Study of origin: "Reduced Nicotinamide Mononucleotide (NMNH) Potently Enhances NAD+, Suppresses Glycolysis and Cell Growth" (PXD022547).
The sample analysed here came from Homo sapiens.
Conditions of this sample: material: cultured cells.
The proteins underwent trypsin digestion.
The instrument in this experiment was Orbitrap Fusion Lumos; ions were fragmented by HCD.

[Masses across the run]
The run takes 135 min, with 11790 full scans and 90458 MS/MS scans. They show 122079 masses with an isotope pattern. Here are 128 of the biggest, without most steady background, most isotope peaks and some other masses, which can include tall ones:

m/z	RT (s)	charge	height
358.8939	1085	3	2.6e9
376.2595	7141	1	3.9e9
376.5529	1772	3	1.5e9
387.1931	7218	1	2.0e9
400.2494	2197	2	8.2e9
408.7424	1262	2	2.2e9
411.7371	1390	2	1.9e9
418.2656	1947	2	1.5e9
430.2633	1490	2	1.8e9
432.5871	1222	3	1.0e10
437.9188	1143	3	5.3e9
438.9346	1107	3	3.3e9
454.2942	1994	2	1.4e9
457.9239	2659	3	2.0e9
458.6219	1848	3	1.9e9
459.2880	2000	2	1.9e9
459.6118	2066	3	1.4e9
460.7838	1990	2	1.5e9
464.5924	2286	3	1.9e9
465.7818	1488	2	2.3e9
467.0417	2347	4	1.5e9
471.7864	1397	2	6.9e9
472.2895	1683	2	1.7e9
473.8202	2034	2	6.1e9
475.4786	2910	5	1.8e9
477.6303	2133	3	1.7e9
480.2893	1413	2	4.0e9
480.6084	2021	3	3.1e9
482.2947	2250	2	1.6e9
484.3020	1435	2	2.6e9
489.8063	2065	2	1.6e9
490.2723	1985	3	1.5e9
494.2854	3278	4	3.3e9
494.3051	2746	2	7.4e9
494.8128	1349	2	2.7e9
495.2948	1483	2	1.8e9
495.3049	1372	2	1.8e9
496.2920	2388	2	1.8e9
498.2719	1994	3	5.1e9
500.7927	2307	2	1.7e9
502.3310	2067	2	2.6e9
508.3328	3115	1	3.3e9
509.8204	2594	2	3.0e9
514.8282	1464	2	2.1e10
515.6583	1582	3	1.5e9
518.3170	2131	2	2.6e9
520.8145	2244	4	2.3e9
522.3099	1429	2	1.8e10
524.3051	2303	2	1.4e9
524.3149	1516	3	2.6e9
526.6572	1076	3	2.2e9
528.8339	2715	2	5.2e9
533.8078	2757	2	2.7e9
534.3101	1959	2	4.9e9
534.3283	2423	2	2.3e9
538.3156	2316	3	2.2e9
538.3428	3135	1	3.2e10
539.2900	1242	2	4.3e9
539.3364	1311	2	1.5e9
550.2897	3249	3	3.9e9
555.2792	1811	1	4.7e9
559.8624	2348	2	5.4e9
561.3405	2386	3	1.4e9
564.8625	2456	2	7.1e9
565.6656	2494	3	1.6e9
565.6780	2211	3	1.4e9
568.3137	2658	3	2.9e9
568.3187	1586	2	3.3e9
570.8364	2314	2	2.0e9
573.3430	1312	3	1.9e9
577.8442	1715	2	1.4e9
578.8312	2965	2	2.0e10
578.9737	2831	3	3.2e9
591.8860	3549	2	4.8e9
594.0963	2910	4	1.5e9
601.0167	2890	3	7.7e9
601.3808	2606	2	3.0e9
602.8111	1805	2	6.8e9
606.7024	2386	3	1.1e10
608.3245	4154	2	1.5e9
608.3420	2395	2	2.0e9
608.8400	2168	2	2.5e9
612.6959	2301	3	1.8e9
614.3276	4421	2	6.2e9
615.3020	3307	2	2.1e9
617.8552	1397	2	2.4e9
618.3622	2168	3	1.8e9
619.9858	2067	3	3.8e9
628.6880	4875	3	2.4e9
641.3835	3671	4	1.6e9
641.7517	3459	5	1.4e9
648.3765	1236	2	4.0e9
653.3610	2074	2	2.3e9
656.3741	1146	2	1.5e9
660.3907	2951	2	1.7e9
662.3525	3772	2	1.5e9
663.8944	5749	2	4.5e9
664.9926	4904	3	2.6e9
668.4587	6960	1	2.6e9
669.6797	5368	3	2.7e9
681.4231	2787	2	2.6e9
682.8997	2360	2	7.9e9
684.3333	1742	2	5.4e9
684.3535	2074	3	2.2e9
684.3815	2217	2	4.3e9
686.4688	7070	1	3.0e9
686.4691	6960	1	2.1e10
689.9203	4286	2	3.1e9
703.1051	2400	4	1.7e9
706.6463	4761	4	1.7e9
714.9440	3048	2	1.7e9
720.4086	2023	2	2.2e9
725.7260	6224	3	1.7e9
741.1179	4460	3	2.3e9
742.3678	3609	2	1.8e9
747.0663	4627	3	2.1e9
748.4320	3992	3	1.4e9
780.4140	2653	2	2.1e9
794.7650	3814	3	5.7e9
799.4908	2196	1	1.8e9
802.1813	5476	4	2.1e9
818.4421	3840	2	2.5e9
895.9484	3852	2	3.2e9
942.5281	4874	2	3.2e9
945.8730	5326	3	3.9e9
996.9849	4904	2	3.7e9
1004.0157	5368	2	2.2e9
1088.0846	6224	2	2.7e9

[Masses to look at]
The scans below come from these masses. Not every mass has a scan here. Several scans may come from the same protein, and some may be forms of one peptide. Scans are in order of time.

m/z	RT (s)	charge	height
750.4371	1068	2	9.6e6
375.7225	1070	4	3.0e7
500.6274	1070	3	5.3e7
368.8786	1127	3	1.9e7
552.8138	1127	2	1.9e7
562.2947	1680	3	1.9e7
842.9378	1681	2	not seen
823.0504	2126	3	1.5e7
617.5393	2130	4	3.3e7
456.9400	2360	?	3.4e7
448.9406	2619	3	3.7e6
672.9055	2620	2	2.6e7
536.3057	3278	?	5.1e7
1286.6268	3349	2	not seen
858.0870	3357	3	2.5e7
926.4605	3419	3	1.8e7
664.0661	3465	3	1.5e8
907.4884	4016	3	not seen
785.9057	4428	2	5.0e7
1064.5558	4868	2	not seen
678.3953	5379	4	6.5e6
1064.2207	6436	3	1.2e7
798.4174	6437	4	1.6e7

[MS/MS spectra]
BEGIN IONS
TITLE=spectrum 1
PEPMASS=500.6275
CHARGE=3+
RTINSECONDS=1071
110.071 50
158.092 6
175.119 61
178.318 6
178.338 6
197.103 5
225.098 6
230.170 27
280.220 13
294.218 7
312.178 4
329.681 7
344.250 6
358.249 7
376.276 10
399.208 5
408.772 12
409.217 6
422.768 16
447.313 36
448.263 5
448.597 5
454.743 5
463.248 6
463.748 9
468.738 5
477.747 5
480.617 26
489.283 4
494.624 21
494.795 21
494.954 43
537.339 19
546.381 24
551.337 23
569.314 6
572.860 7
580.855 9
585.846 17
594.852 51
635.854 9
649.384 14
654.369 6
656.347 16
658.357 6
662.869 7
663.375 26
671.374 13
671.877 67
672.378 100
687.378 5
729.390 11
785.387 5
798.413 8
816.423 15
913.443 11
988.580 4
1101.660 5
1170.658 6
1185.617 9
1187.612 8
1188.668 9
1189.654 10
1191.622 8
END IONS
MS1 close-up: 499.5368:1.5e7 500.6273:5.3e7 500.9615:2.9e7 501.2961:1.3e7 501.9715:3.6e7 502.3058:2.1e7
Peptide call: [+229.1629]-K[+229.1629]QESGISHR - almost certain
From: Regulator of nonsense transcripts 3B (UPF3B, Q9BZI7)
Annotated peaks:
y1 +R 175.119
y2 +H 312.178
y3 +S 399.208
y5 +GI 569.314
y6 +S 656.347
y7 +E 785.387
y8 +Q 913.443
b1++ +[+229.1629]-K[+229.1629] 294.218
b2++ +Q 358.249
b3++ +E 422.768
b5 +SG 988.580
b5++ 494.795
b6 +I 1101.660
b6++ 551.337
b7++ +S 594.852
b8++ +H 663.375
y1-NH3 158.092
b7-H2O++ 585.846
b8-H2O++ 654.369
p-H2O+++ 494.624
p-NH3+++ 494.954
int. SH-CO 197.103
int. SH 225.098
immonium H 110.071
cleaved tag 230.170

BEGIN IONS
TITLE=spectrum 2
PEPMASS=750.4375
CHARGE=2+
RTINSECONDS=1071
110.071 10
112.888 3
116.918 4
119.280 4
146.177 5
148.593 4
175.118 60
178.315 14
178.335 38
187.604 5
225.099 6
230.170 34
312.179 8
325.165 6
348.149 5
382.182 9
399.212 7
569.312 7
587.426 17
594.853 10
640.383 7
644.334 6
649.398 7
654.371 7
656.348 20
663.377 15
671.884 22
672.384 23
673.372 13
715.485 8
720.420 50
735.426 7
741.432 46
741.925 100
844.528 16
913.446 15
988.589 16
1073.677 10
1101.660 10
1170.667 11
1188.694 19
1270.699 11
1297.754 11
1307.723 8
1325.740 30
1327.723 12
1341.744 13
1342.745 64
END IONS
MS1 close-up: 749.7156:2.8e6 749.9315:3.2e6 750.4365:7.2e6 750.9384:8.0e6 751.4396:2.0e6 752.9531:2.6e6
The same neutral mass as scan 1, in a different charge state and at about the same time. Recurring here: that scan's b7++, b8++, y1, y2, y3, y5, y6 and y8.
Peptide call: [+229.1629]-K[+229.1629]QESGISHR - almost certain
From: Regulator of nonsense transcripts 3B (UPF3B, Q9BZI7)
Annotated peaks:
y1 +R 175.118
y2 +H 312.179
y3 +S 399.212
y5 +GI 569.312
y6 +S 656.348
y8 +QE 913.446
b1 +[+229.1629]-K[+229.1629] 587.426
b2 +Q 715.485
b3 +E 844.528
b5 +SG 988.589
b6 +I 1101.660
b7 +S 1188.694
b7++ 594.853
b8 +H 1325.740
b8++ 663.377
y3-NH3 382.182
b7-H2O 1170.667
b8-H2O 1307.723
b8-H2O++ 654.371
a8 1297.754
p-H2O++ 741.432
p-NH3++ 741.925
int. SH 225.099
immonium H 110.071
cleaved tag 230.170

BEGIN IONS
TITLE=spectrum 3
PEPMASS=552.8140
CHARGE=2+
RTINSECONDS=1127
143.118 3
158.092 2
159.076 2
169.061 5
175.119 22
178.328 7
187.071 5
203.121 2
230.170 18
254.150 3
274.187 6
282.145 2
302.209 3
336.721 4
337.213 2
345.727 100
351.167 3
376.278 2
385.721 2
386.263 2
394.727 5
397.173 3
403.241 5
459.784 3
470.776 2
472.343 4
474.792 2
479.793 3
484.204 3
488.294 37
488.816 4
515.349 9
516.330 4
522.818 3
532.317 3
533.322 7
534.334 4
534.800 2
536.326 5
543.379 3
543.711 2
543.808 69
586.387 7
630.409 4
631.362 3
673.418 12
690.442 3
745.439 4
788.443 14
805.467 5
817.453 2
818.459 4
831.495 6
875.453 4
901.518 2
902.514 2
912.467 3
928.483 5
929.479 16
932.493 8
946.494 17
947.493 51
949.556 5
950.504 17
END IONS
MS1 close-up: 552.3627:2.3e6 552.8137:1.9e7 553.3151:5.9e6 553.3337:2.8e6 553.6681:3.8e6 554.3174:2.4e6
Peptide call: EGLDSAK[+229.1629]R - almost certain
From: Tyrosine--tRNA ligase, mitochondrial (YARS2, Q9Y2Z4)
Annotated peaks:
y1 +R 175.119
y4 +SAK[+229.1629] 690.442
y4++ 345.727
y5 +D 805.467
y5++ 403.241
y6++ +L 459.784
y7++ +G 488.294
b2 +EG 187.071
y1-NH3 158.092
y2-NH3 515.349
y3-NH3 586.387
y4-NH3 673.418
y4-H2O++ 336.721
y4-NH3++ 337.213
y5-NH3 788.443
y5-NH3++ 394.727
b2-H2O 169.061
b3-H2O 282.145
b4-H2O 397.173
b5-H2O 484.204
a2 159.076
p-H2O++ 543.808
int. DSAK[+229.1629] 631.362
cleaved tag 230.170

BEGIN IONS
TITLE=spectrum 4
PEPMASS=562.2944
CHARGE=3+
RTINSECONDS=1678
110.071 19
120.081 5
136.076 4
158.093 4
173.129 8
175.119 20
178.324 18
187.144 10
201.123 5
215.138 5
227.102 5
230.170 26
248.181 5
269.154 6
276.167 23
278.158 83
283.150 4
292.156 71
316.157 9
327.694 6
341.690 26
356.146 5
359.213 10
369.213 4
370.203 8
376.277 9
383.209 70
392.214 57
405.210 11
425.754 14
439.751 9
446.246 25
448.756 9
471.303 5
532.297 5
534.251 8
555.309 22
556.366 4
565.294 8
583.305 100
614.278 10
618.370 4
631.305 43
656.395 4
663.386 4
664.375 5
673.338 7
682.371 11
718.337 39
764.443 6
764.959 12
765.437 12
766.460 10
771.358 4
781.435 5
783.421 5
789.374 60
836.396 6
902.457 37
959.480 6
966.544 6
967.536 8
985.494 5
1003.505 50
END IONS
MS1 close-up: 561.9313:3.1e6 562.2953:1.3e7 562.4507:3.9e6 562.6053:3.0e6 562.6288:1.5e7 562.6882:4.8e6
Peptide call: [+229.1629]-ESHVTLASPEETR - almost certain
From: Vasorin (VASN, Q6EMK4)
Annotated peaks:
y1 +R 175.119
y2 +T 276.167
y3 +E 405.210
y4 +E 534.251
y5 +P 631.305
y5++ 316.157
y6 +S 718.337
y7 +A 789.374
y8 +L 902.457
y9 +T 1003.505
b1 +[+229.1629]-E 359.213
b2 +S 446.246
b3 +H 583.305
b3++ 292.156
b4 +V 682.371
b4++ 341.690
b5 +T 783.421
b5++ 392.214
b6++ +L 448.756
b7 +A 967.536
y1-NH3 158.093
y5-NH3 614.278
y7-H2O 771.358
y9-H2O 985.494
b3-H2O 565.294
b3-H2O++ 283.150
b5-H2O++ 383.209
b6-H2O++ 439.751
a3 555.309
int. VT-CO 173.129
int. TL-CO 187.144
int. VT 201.123
int. TL 215.138
int. PE 227.102
int. PEE 356.146
int. LASP 369.213
immonium H 110.071
cleaved tag 230.170

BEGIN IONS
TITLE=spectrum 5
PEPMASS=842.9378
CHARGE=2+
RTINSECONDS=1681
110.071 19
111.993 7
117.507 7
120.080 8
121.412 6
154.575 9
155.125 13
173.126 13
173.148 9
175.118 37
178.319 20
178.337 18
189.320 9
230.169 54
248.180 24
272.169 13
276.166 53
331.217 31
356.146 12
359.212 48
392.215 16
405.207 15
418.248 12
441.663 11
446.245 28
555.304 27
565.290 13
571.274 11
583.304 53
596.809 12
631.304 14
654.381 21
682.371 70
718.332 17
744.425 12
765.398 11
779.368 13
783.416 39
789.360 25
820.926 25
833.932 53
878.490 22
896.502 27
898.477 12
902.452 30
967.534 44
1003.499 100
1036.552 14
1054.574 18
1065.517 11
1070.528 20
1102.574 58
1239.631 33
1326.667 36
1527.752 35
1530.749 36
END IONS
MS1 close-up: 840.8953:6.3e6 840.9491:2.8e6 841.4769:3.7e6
Same neutral mass as scan 4, in a different charge state and at about the same time. Recurring here: that scan's y1, y2, y3, y5, y6, y7, y8 and y9.
Peptide call: [+229.1629]-ESHVTLASPEETR - almost certain
From: Vasorin (VASN, Q6EMK4)
Annotated peaks:
y1 +R 175.118
y2 +T 276.166
y3 +E 405.207
y5 +PE 631.304
y6 +S 718.332
y7 +A 789.360
y8 +L 902.452
y9 +T 1003.499
y10 +V 1102.574
y11 +H 1239.631
y12 +S 1326.667
b1 +[+229.1629]-E 359.212
b2 +S 446.245
b3 +H 583.304
b4 +V 682.371
b5 +T 783.416
b6 +L 896.502
b7 +A 967.534
b8 +S 1054.574
b3-H2O 565.290
b5-H2O 765.398
b6-H2O 878.490
b8-H2O 1036.552
a1 331.217
a2 418.248
a3 555.304
p-H2O++ 833.932
int. PEE 356.146
immonium H 110.071
cleaved tag 230.169

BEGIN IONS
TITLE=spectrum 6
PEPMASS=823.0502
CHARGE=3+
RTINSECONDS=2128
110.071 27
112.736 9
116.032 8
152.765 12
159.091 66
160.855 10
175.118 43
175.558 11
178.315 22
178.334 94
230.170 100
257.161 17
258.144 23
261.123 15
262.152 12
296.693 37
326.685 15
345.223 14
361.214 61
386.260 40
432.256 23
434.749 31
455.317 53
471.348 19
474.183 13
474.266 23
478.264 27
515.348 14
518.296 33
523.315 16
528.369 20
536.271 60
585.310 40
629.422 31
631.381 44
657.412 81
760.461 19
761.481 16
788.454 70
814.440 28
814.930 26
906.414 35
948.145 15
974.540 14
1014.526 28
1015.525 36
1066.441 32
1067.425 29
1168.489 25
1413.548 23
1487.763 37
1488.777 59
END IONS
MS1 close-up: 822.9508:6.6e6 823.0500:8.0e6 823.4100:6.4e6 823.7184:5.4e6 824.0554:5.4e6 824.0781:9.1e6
Peptide call: PK[+229.1629]HEFSVDMTC[+57.0215]GGC[+57.0215]AEAVSR - almost certain
From: Copper transport protein ATOX1 (ATOX1, O00244)
Annotated peaks:
y1 +R 175.118
y2 +S 262.152
y3 +V 361.214
y4 +A 432.256
y9 906.414
y10 +C[+57.0215] 1066.441
y13 +DMT 1413.548
b2 +PK[+229.1629] 455.317
b3++ +H 296.693
b5++ +EF 434.749
b6++ +S 478.264
b8++ +VD 585.310
int. AVS 258.144
immonium H 110.071
cleaved tag 230.170

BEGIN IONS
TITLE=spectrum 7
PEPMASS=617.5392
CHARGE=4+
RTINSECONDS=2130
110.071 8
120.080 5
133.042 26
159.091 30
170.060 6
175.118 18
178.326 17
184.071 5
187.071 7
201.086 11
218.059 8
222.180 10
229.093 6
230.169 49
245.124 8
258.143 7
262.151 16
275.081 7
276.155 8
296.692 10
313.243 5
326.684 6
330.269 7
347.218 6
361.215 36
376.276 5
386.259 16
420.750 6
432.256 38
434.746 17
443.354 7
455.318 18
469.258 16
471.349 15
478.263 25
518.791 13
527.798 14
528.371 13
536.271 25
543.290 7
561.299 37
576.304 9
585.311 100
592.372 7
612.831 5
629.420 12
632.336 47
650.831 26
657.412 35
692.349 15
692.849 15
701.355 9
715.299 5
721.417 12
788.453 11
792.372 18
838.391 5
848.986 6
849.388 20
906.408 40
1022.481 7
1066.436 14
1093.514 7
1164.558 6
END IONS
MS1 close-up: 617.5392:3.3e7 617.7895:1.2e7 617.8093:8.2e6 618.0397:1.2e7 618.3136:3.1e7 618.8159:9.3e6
The same neutral mass as scan 6, at another charge and at about the same time. Shared peaks include scan 6's b6++, b8++, y1, y2, y3, y4, y9 and y10.
Peptide call: PK[+229.1629]HEFSVDMTC[+57.0215]GGC[+57.0215]AEAVSR - almost certain
From: Copper transport protein ATOX1 (ATOX1, O00244)
Annotated peaks:
y1 +R 175.118
y2 +S 262.151
y3 +V 361.215
y4 +A 432.256
y5 +E 561.299
y6 +A 632.336
y7 +C[+57.0215] 792.372
y8 +G 849.388
y9 +G 906.408
y10 +C[+57.0215] 1066.436
b2 +PK[+229.1629] 455.318
b3 +H 592.372
b3++ 296.692
b4 +E 721.417
b5++ +F 434.746
b6++ +S 478.263
b7++ +V 527.798
b8++ +D 585.311
b9++ +M 650.831
b10++ +T 701.355
b13++ +C[+57.0215]GG 838.391
y2-NH3 245.124
y5-H2O 543.290
b6-H2O++ 469.258
b7-H2O++ 518.791
b8-H2O++ 576.304
b10-H2O++ 692.349
int. AE 201.086
int. C[+57.0215]G 218.059
int. AVS 258.143
int. C[+57.0215]GG 275.081
immonium H 110.071
immonium F 120.080
immonium C(cam) 133.042
cleaved tag 230.169
b10-H2O++ M+1 692.849

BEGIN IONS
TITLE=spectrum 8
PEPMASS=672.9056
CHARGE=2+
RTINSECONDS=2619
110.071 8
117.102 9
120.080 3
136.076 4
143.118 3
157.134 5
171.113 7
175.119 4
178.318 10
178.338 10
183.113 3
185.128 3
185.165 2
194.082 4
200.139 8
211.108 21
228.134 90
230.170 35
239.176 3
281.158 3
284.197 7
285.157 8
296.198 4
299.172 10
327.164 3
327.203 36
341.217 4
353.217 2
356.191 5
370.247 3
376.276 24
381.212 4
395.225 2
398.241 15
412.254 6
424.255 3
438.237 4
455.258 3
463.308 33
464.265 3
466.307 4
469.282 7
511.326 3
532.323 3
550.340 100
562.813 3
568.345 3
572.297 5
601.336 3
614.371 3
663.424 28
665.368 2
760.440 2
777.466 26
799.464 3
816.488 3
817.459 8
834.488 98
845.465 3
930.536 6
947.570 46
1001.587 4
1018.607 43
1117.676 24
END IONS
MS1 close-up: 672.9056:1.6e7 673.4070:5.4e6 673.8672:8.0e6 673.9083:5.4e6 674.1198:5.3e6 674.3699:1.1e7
Peptide call: VQVALGNISSK[+229.1629] - almost certain
From: Dynactin subunit 3 (DCTN3, O75935)
Annotated peaks:
y1 +K[+229.1629] 376.276
y2 +S 463.308
y3 +S 550.340
y4 +I 663.424
y5 +N 777.466
y6 +G 834.488
y7 +L 947.570
y8 +A 1018.607
y9 +V 1117.676
b2 +VQ 228.134
b3 +V 327.203
b4 +A 398.241
b5 +L 511.326
b6 +G 568.345
y5-NH3 760.440
y6-NH3 817.459
y8-NH3 1001.587
y10-H2O++ 614.371
b2-NH3 211.108
b4-NH3 381.212
b7-NH3 665.368
a2 200.139
a4 370.247
int. VA-CO 143.118
int. AL-CO 157.134
int. VA 171.113
int. AL 185.128
int. VAL 284.197
int. LGN 285.157
int. QVA 299.172
int. VALG 341.217
int. ALGN 356.191
int. QVAL 412.254
cleaved tag 230.170

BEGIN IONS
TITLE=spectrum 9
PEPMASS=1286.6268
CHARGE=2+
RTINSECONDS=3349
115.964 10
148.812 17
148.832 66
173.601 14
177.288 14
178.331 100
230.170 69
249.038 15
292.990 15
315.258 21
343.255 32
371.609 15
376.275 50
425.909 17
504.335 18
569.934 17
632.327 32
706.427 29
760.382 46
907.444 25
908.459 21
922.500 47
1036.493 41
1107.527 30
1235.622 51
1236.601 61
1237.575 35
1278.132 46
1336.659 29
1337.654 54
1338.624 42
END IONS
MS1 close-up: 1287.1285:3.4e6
Peptide call: [+229.1629]-IC[+57.0215]EQFEAETPTDSETTQK[+229.1629] - almost certain
From: Peroxisomal biogenesis factor 19 (PEX19, P40855)
Annotated peaks:
y1 +K[+229.1629] 376.275
y2 +Q 504.335
y4 +TT 706.427
y6 +SE 922.500
y9 +PTD 1235.622
y10 +T 1336.659
b1 +[+229.1629]-I 343.255
b3 +C[+57.0215]E 632.327
b4 +Q 760.382
b5 +F 907.444
b6 +E 1036.493
b7 +A 1107.527
a1 315.258
p-NH3++ 1278.132
cleaved tag 230.170

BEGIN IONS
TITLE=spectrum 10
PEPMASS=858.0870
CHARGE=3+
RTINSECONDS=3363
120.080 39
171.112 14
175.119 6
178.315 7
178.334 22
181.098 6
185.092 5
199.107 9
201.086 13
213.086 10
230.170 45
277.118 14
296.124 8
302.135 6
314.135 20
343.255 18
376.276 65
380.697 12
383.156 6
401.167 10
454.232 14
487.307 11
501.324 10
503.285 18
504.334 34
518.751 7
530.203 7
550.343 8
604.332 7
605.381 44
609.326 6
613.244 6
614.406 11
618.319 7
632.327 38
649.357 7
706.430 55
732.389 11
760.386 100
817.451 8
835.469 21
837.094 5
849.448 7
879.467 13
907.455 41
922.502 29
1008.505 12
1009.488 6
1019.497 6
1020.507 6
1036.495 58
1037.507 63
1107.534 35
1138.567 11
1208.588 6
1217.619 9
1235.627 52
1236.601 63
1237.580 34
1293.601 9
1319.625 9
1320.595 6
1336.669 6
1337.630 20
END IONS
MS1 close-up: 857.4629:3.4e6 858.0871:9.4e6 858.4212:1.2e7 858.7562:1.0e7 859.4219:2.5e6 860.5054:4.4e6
Same neutral mass as scan 9, at another charge and at about the same time. Shared peaks include that scan's b6, b7, y1, y2, y4, y6, y9 and y10.
Peptide call: [+229.1629]-IC[+57.0215]EQFEAETPTDSETTQK[+229.1629] - almost certain
From: Peroxisomal biogenesis factor 19 (PEX19, P40855)
Annotated peaks:
y1 +K[+229.1629] 376.276
y2 +Q 504.334
y3 +T 605.381
y4 +T 706.430
y5 +E 835.469
y6 +S 922.502
y9 +PTD 1235.627
y9++ 618.319
y10 +T 1336.669
b1 +[+229.1629]-I 343.255
b2 +C[+57.0215] 503.285
b3 +E 632.327
b4 +Q 760.386
b5 +F 907.455
b6 +E 1036.495
b7 +A 1107.534
b9 +ET 1337.630
y2-NH3 487.307
y7-NH3 1020.507
y9-H2O 1217.619
b9-H2O 1319.625
b9-NH3 1320.595
a3 604.332
a4 732.389
a6 1008.505
int. TP-CO 171.112
int. TP-H2O 181.098
int. TP 199.107
int. EA 201.086
int. FE 277.118
int. PTD-H2O 296.124
int. AET 302.135
int. PTD 314.135
int. PTDS 401.167
immonium F 120.080
cleaved tag 230.170
b6 M+1 1037.507

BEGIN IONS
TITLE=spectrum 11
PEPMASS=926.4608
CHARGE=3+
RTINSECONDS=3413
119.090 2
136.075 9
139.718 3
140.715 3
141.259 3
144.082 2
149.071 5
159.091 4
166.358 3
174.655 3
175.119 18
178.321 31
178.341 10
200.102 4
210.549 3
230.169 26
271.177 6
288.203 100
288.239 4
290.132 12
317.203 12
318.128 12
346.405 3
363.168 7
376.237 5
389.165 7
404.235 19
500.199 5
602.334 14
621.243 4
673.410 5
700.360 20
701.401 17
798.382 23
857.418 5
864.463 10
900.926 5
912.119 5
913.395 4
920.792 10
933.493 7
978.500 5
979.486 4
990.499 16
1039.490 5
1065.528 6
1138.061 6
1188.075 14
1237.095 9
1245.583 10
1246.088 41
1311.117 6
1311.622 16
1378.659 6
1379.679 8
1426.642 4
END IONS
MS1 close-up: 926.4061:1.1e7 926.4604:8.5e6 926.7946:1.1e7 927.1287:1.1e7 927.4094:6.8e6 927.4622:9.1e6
Peptide call: [+229.1629]-SSPTVYNSPTDK[+229.1629]EDYMTDLR - almost certain
From: Transmembrane protein 209 (TMEM209, Q96SK2)
Annotated peaks:
y1 +R 175.119
y2 +L 288.203
y6 798.382
y7 +D 913.395
y9++ +K[+229.1629]E 700.360
b1 +[+229.1629]-S 317.203
b2 +S 404.235
b4 +PT 602.334
b5 +V 701.401
b6 +Y 864.463
b7 +N 978.500
b8 +S 1065.528
b11 +PTD 1378.659
b14++ +K[+229.1629]ED 990.499
b17++ +YMT 1188.075
b18++ +D 1245.583
y2-NH3 271.177
b18-NH3++ 1237.095
a2 376.237
a5 673.410
p-NH3+++ 920.792
immonium Y 136.075
cleaved tag 230.169

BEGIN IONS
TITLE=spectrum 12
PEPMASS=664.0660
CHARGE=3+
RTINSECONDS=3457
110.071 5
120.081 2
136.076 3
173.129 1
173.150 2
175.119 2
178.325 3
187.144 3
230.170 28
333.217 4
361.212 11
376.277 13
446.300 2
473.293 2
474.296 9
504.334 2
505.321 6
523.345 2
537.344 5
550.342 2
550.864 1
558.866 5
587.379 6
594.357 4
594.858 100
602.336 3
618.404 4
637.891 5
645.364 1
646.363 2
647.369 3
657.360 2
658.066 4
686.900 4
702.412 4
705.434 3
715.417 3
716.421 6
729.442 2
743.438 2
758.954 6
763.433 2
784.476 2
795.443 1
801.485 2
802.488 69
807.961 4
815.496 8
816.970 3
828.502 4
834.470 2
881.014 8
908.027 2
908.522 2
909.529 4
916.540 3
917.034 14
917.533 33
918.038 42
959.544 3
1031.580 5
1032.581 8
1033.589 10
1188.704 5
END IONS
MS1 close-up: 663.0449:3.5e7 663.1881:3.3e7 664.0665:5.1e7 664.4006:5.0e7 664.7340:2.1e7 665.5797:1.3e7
Peptide call: [+229.1629]-MLIEK[+229.1629]DPSLEK[+229.1629] - almost certain
From: Periphilin-1 (PPHLN1, Q8NEY8)
Annotated peaks:
y1 +K[+229.1629] 376.277
y2 +E 505.321
y3 +L 618.404
y4 +S 705.434
y5 +P 802.488
y7++ +K[+229.1629]D 637.891
y8++ +E 702.412
y9++ +I 758.954
y10++ +L 815.496
b1 +[+229.1629]-M 361.212
b2 +L 474.296
b3 +I 587.379
b4 +E 716.421
b5++ +K[+229.1629] 537.344
b6 +D 1188.704
b6++ 594.858
b8++ +PS 686.900
b9++ +L 743.438
b10++ +E 807.961
y5-H2O 784.476
a1 333.217
a2 446.300
p-H2O+++ 658.066
int. K[+229.1629]D 473.293
int. EK[+229.1629]D 602.336
int. IEK[+229.1629]D 715.417
cleaved tag 230.170

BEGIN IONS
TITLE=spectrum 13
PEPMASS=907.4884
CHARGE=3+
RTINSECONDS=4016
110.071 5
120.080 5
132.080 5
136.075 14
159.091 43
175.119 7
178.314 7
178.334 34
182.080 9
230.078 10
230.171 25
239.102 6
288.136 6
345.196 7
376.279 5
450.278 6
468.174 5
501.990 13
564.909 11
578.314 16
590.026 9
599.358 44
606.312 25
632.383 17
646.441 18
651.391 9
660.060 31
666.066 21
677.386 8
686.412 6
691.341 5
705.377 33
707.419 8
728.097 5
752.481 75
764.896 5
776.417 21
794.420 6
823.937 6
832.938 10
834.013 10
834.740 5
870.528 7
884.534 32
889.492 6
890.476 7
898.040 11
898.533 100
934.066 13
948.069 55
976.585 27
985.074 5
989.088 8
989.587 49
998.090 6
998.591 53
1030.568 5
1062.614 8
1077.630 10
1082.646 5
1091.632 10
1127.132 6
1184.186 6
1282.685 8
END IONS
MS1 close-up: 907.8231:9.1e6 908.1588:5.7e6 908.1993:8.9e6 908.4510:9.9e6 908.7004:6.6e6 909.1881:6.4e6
Peptide call: [+229.1629]-IK[+229.1629]AK[+229.1629]YPDYEVTWANDGY - almost certain
From: 14 kDa phosphohistidine phosphatase (PHPT1, Q9NRX4)
Annotated peaks:
y1 +Y 182.080
y2 +G 239.102
y4 +ND 468.174
b4++ 564.909
b5++ +Y 646.441
b7++ +PD 752.481
b8++ +Y 834.013
b9++ +E 898.533
b10++ +V 948.069
b11++ +T 998.591
b12++ +W 1091.632
b11-H2O++ 989.587
int. ND 230.078
int. TW 288.136
immonium Y 136.075
immonium W 159.091
cleaved tag 230.171

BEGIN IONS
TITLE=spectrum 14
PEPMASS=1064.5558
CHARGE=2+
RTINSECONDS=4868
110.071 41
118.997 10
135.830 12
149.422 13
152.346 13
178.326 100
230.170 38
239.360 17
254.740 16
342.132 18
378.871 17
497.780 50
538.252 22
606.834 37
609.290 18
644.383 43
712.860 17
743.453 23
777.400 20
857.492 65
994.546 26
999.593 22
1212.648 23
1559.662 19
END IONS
Peptide call: unknown

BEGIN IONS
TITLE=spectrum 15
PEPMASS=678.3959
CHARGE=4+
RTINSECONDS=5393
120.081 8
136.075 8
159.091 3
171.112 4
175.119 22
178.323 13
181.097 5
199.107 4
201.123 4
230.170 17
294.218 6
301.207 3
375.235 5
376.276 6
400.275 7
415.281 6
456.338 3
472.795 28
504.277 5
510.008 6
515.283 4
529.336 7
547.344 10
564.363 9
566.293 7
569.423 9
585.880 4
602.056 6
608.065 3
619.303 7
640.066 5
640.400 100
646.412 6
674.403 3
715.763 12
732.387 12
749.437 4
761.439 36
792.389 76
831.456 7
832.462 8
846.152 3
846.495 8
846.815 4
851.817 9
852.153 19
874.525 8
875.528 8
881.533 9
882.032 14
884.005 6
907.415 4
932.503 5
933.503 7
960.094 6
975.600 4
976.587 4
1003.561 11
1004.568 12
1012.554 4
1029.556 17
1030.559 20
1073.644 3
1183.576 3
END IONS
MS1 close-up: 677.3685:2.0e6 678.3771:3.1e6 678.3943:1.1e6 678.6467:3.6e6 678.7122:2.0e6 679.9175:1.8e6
Peptide call: [+229.1629]-K[+229.1629]IEDLIK[+229.1629]YLDPEYIDR - almost certain
From: Dynactin subunit 3 (DCTN3, O75935)
Annotated peaks:
y1 +R 175.119
y4 +YID 566.293
y6 +PE 792.389
y7 +D 907.415
y12++ 884.005
b1++ +[+229.1629]-K[+229.1629] 294.218
b3++ +IE 415.281
b4++ +D 472.795
b5++ +L 529.336
b6++ +I 585.880
b7+++ +K[+229.1629] 510.008
b8+++ +Y 564.363
b9+++ +L 602.056
b10++ +D 960.094
b10+++ 640.400
b12+++ +PE 715.763
b15+++ +YID 846.152
y13-H2O++ 932.503
int. K[+229.1629]YLD 749.437
immonium Y 136.075
cleaved tag 230.170

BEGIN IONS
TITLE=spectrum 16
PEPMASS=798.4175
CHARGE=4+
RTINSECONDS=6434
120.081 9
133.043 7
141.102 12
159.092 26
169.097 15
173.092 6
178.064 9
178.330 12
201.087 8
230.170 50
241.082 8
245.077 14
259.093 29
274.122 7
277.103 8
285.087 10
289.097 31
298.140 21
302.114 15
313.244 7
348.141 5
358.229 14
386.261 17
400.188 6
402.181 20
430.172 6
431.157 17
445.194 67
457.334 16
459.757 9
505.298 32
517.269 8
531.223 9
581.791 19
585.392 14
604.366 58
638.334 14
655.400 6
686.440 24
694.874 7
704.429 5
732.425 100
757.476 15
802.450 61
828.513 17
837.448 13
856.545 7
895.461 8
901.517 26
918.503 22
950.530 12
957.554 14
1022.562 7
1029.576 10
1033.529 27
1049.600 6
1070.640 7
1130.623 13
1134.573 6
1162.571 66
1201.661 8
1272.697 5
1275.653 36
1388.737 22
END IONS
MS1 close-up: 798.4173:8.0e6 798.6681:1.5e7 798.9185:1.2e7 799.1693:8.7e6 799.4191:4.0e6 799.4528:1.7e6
Peptide call: [+229.1629]-QFVQWDELLC[+57.0215]QLEAATQVK[+229.1629]PAEE - almost certain
From: Dynactin subunit 3 (DCTN3, O75935)
Annotated peaks:
y2 +EE 277.103
y3 +A 348.141
y4 +P 445.194
y5 +K[+229.1629] 802.450
y6 +V 901.517
y7 +Q 1029.576
y8 +T 1130.623
y9 +A 1201.661
y10 +A 1272.697
b1 +[+229.1629]-Q 358.229
b2 +F 505.298
b3 +V 604.366
b4 +Q 732.425
b5 +W 918.503
b6 +D 1033.529
b7 +E 1162.571
b8 +L 1275.653
b9 +L 1388.737
y2-H2O 259.093
a4 704.429
a7 1134.573
int. PA-CO 141.102
int. PA 169.097
int. AT 173.092
int. EA 201.087
int. DE 245.077
int. LC[+57.0215] 274.122
int. C[+57.0215]Q 289.097
int. PAE 298.140
int. WD 302.114
int. LC[+57.0215]Q 402.181
int. QWD 430.172
int. WDE 431.157
int. VK[+229.1629] 457.334
int. C[+57.0215]QLE 531.223
int. QVK[+229.1629] 585.392
int. K[+229.1629]PAE 655.400
int. TQVK[+229.1629] 686.440
immonium F 120.081
immonium C(cam) 133.043
immonium W 159.092
cleaved tag 230.170

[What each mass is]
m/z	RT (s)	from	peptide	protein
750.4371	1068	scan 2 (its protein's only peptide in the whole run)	[+229.1629]-K[+229.1629]QESGISHR	UPF3B (rests on one peptide)
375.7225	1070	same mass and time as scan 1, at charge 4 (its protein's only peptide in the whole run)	[+229.1629]-K[+229.1629]QESGISHR	UPF3B (rests on one peptide)
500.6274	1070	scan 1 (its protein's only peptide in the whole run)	[+229.1629]-K[+229.1629]QESGISHR	UPF3B (rests on one peptide)
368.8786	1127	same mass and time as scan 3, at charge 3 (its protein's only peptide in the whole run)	EGLDSAK[+229.1629]R	YARS2 (rests on one peptide)
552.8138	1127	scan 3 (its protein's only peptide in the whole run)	EGLDSAK[+229.1629]R	YARS2 (rests on one peptide)
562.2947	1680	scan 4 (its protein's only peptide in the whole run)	[+229.1629]-ESHVTLASPEETR	VASN (rests on one peptide)
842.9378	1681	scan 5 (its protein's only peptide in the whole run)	[+229.1629]-ESHVTLASPEETR	VASN (rests on one peptide)
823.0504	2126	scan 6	PK[+229.1629]HEFSVDMTC[+57.0215]GGC[+57.0215]AEAVSR	ATOX1
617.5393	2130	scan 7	PK[+229.1629]HEFSVDMTC[+57.0215]GGC[+57.0215]AEAVSR	ATOX1
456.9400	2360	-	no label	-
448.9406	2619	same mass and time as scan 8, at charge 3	VQVALGNISSK[+229.1629]	DCTN3
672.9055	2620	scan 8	VQVALGNISSK[+229.1629]	DCTN3
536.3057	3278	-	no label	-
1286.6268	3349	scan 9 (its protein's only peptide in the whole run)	[+229.1629]-IC[+57.0215]EQFEAETPTDSETTQK[+229.1629]	PEX19 (rests on one peptide)
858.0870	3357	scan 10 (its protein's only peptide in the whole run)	[+229.1629]-IC[+57.0215]EQFEAETPTDSETTQK[+229.1629]	PEX19 (rests on one peptide)
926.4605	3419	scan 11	[+229.1629]-SSPTVYNSPTDK[+229.1629]EDYMTDLR	TMEM209
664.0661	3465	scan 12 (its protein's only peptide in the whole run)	[+229.1629]-MLIEK[+229.1629]DPSLEK[+229.1629]	PPHLN1 (rests on one peptide)
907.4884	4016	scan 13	[+229.1629]-IK[+229.1629]AK[+229.1629]YPDYEVTWANDGY	PHPT1
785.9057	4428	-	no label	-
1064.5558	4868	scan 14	no label	-
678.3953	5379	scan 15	[+229.1629]-K[+229.1629]IEDLIK[+229.1629]YLDPEYIDR	DCTN3
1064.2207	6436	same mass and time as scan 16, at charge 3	[+229.1629]-QFVQWDELLC[+57.0215]QLEAATQVK[+229.1629]PAEE	DCTN3
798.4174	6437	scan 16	[+229.1629]-QFVQWDELLC[+57.0215]QLEAATQVK[+229.1629]PAEE	DCTN3

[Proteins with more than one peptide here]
- Scans 8, 15 and 16: 3 peptides of Dynactin subunit 3 (DCTN3, O75935). These scans cover residues 40-50, 60-75 and 164-186 of its 186 residues.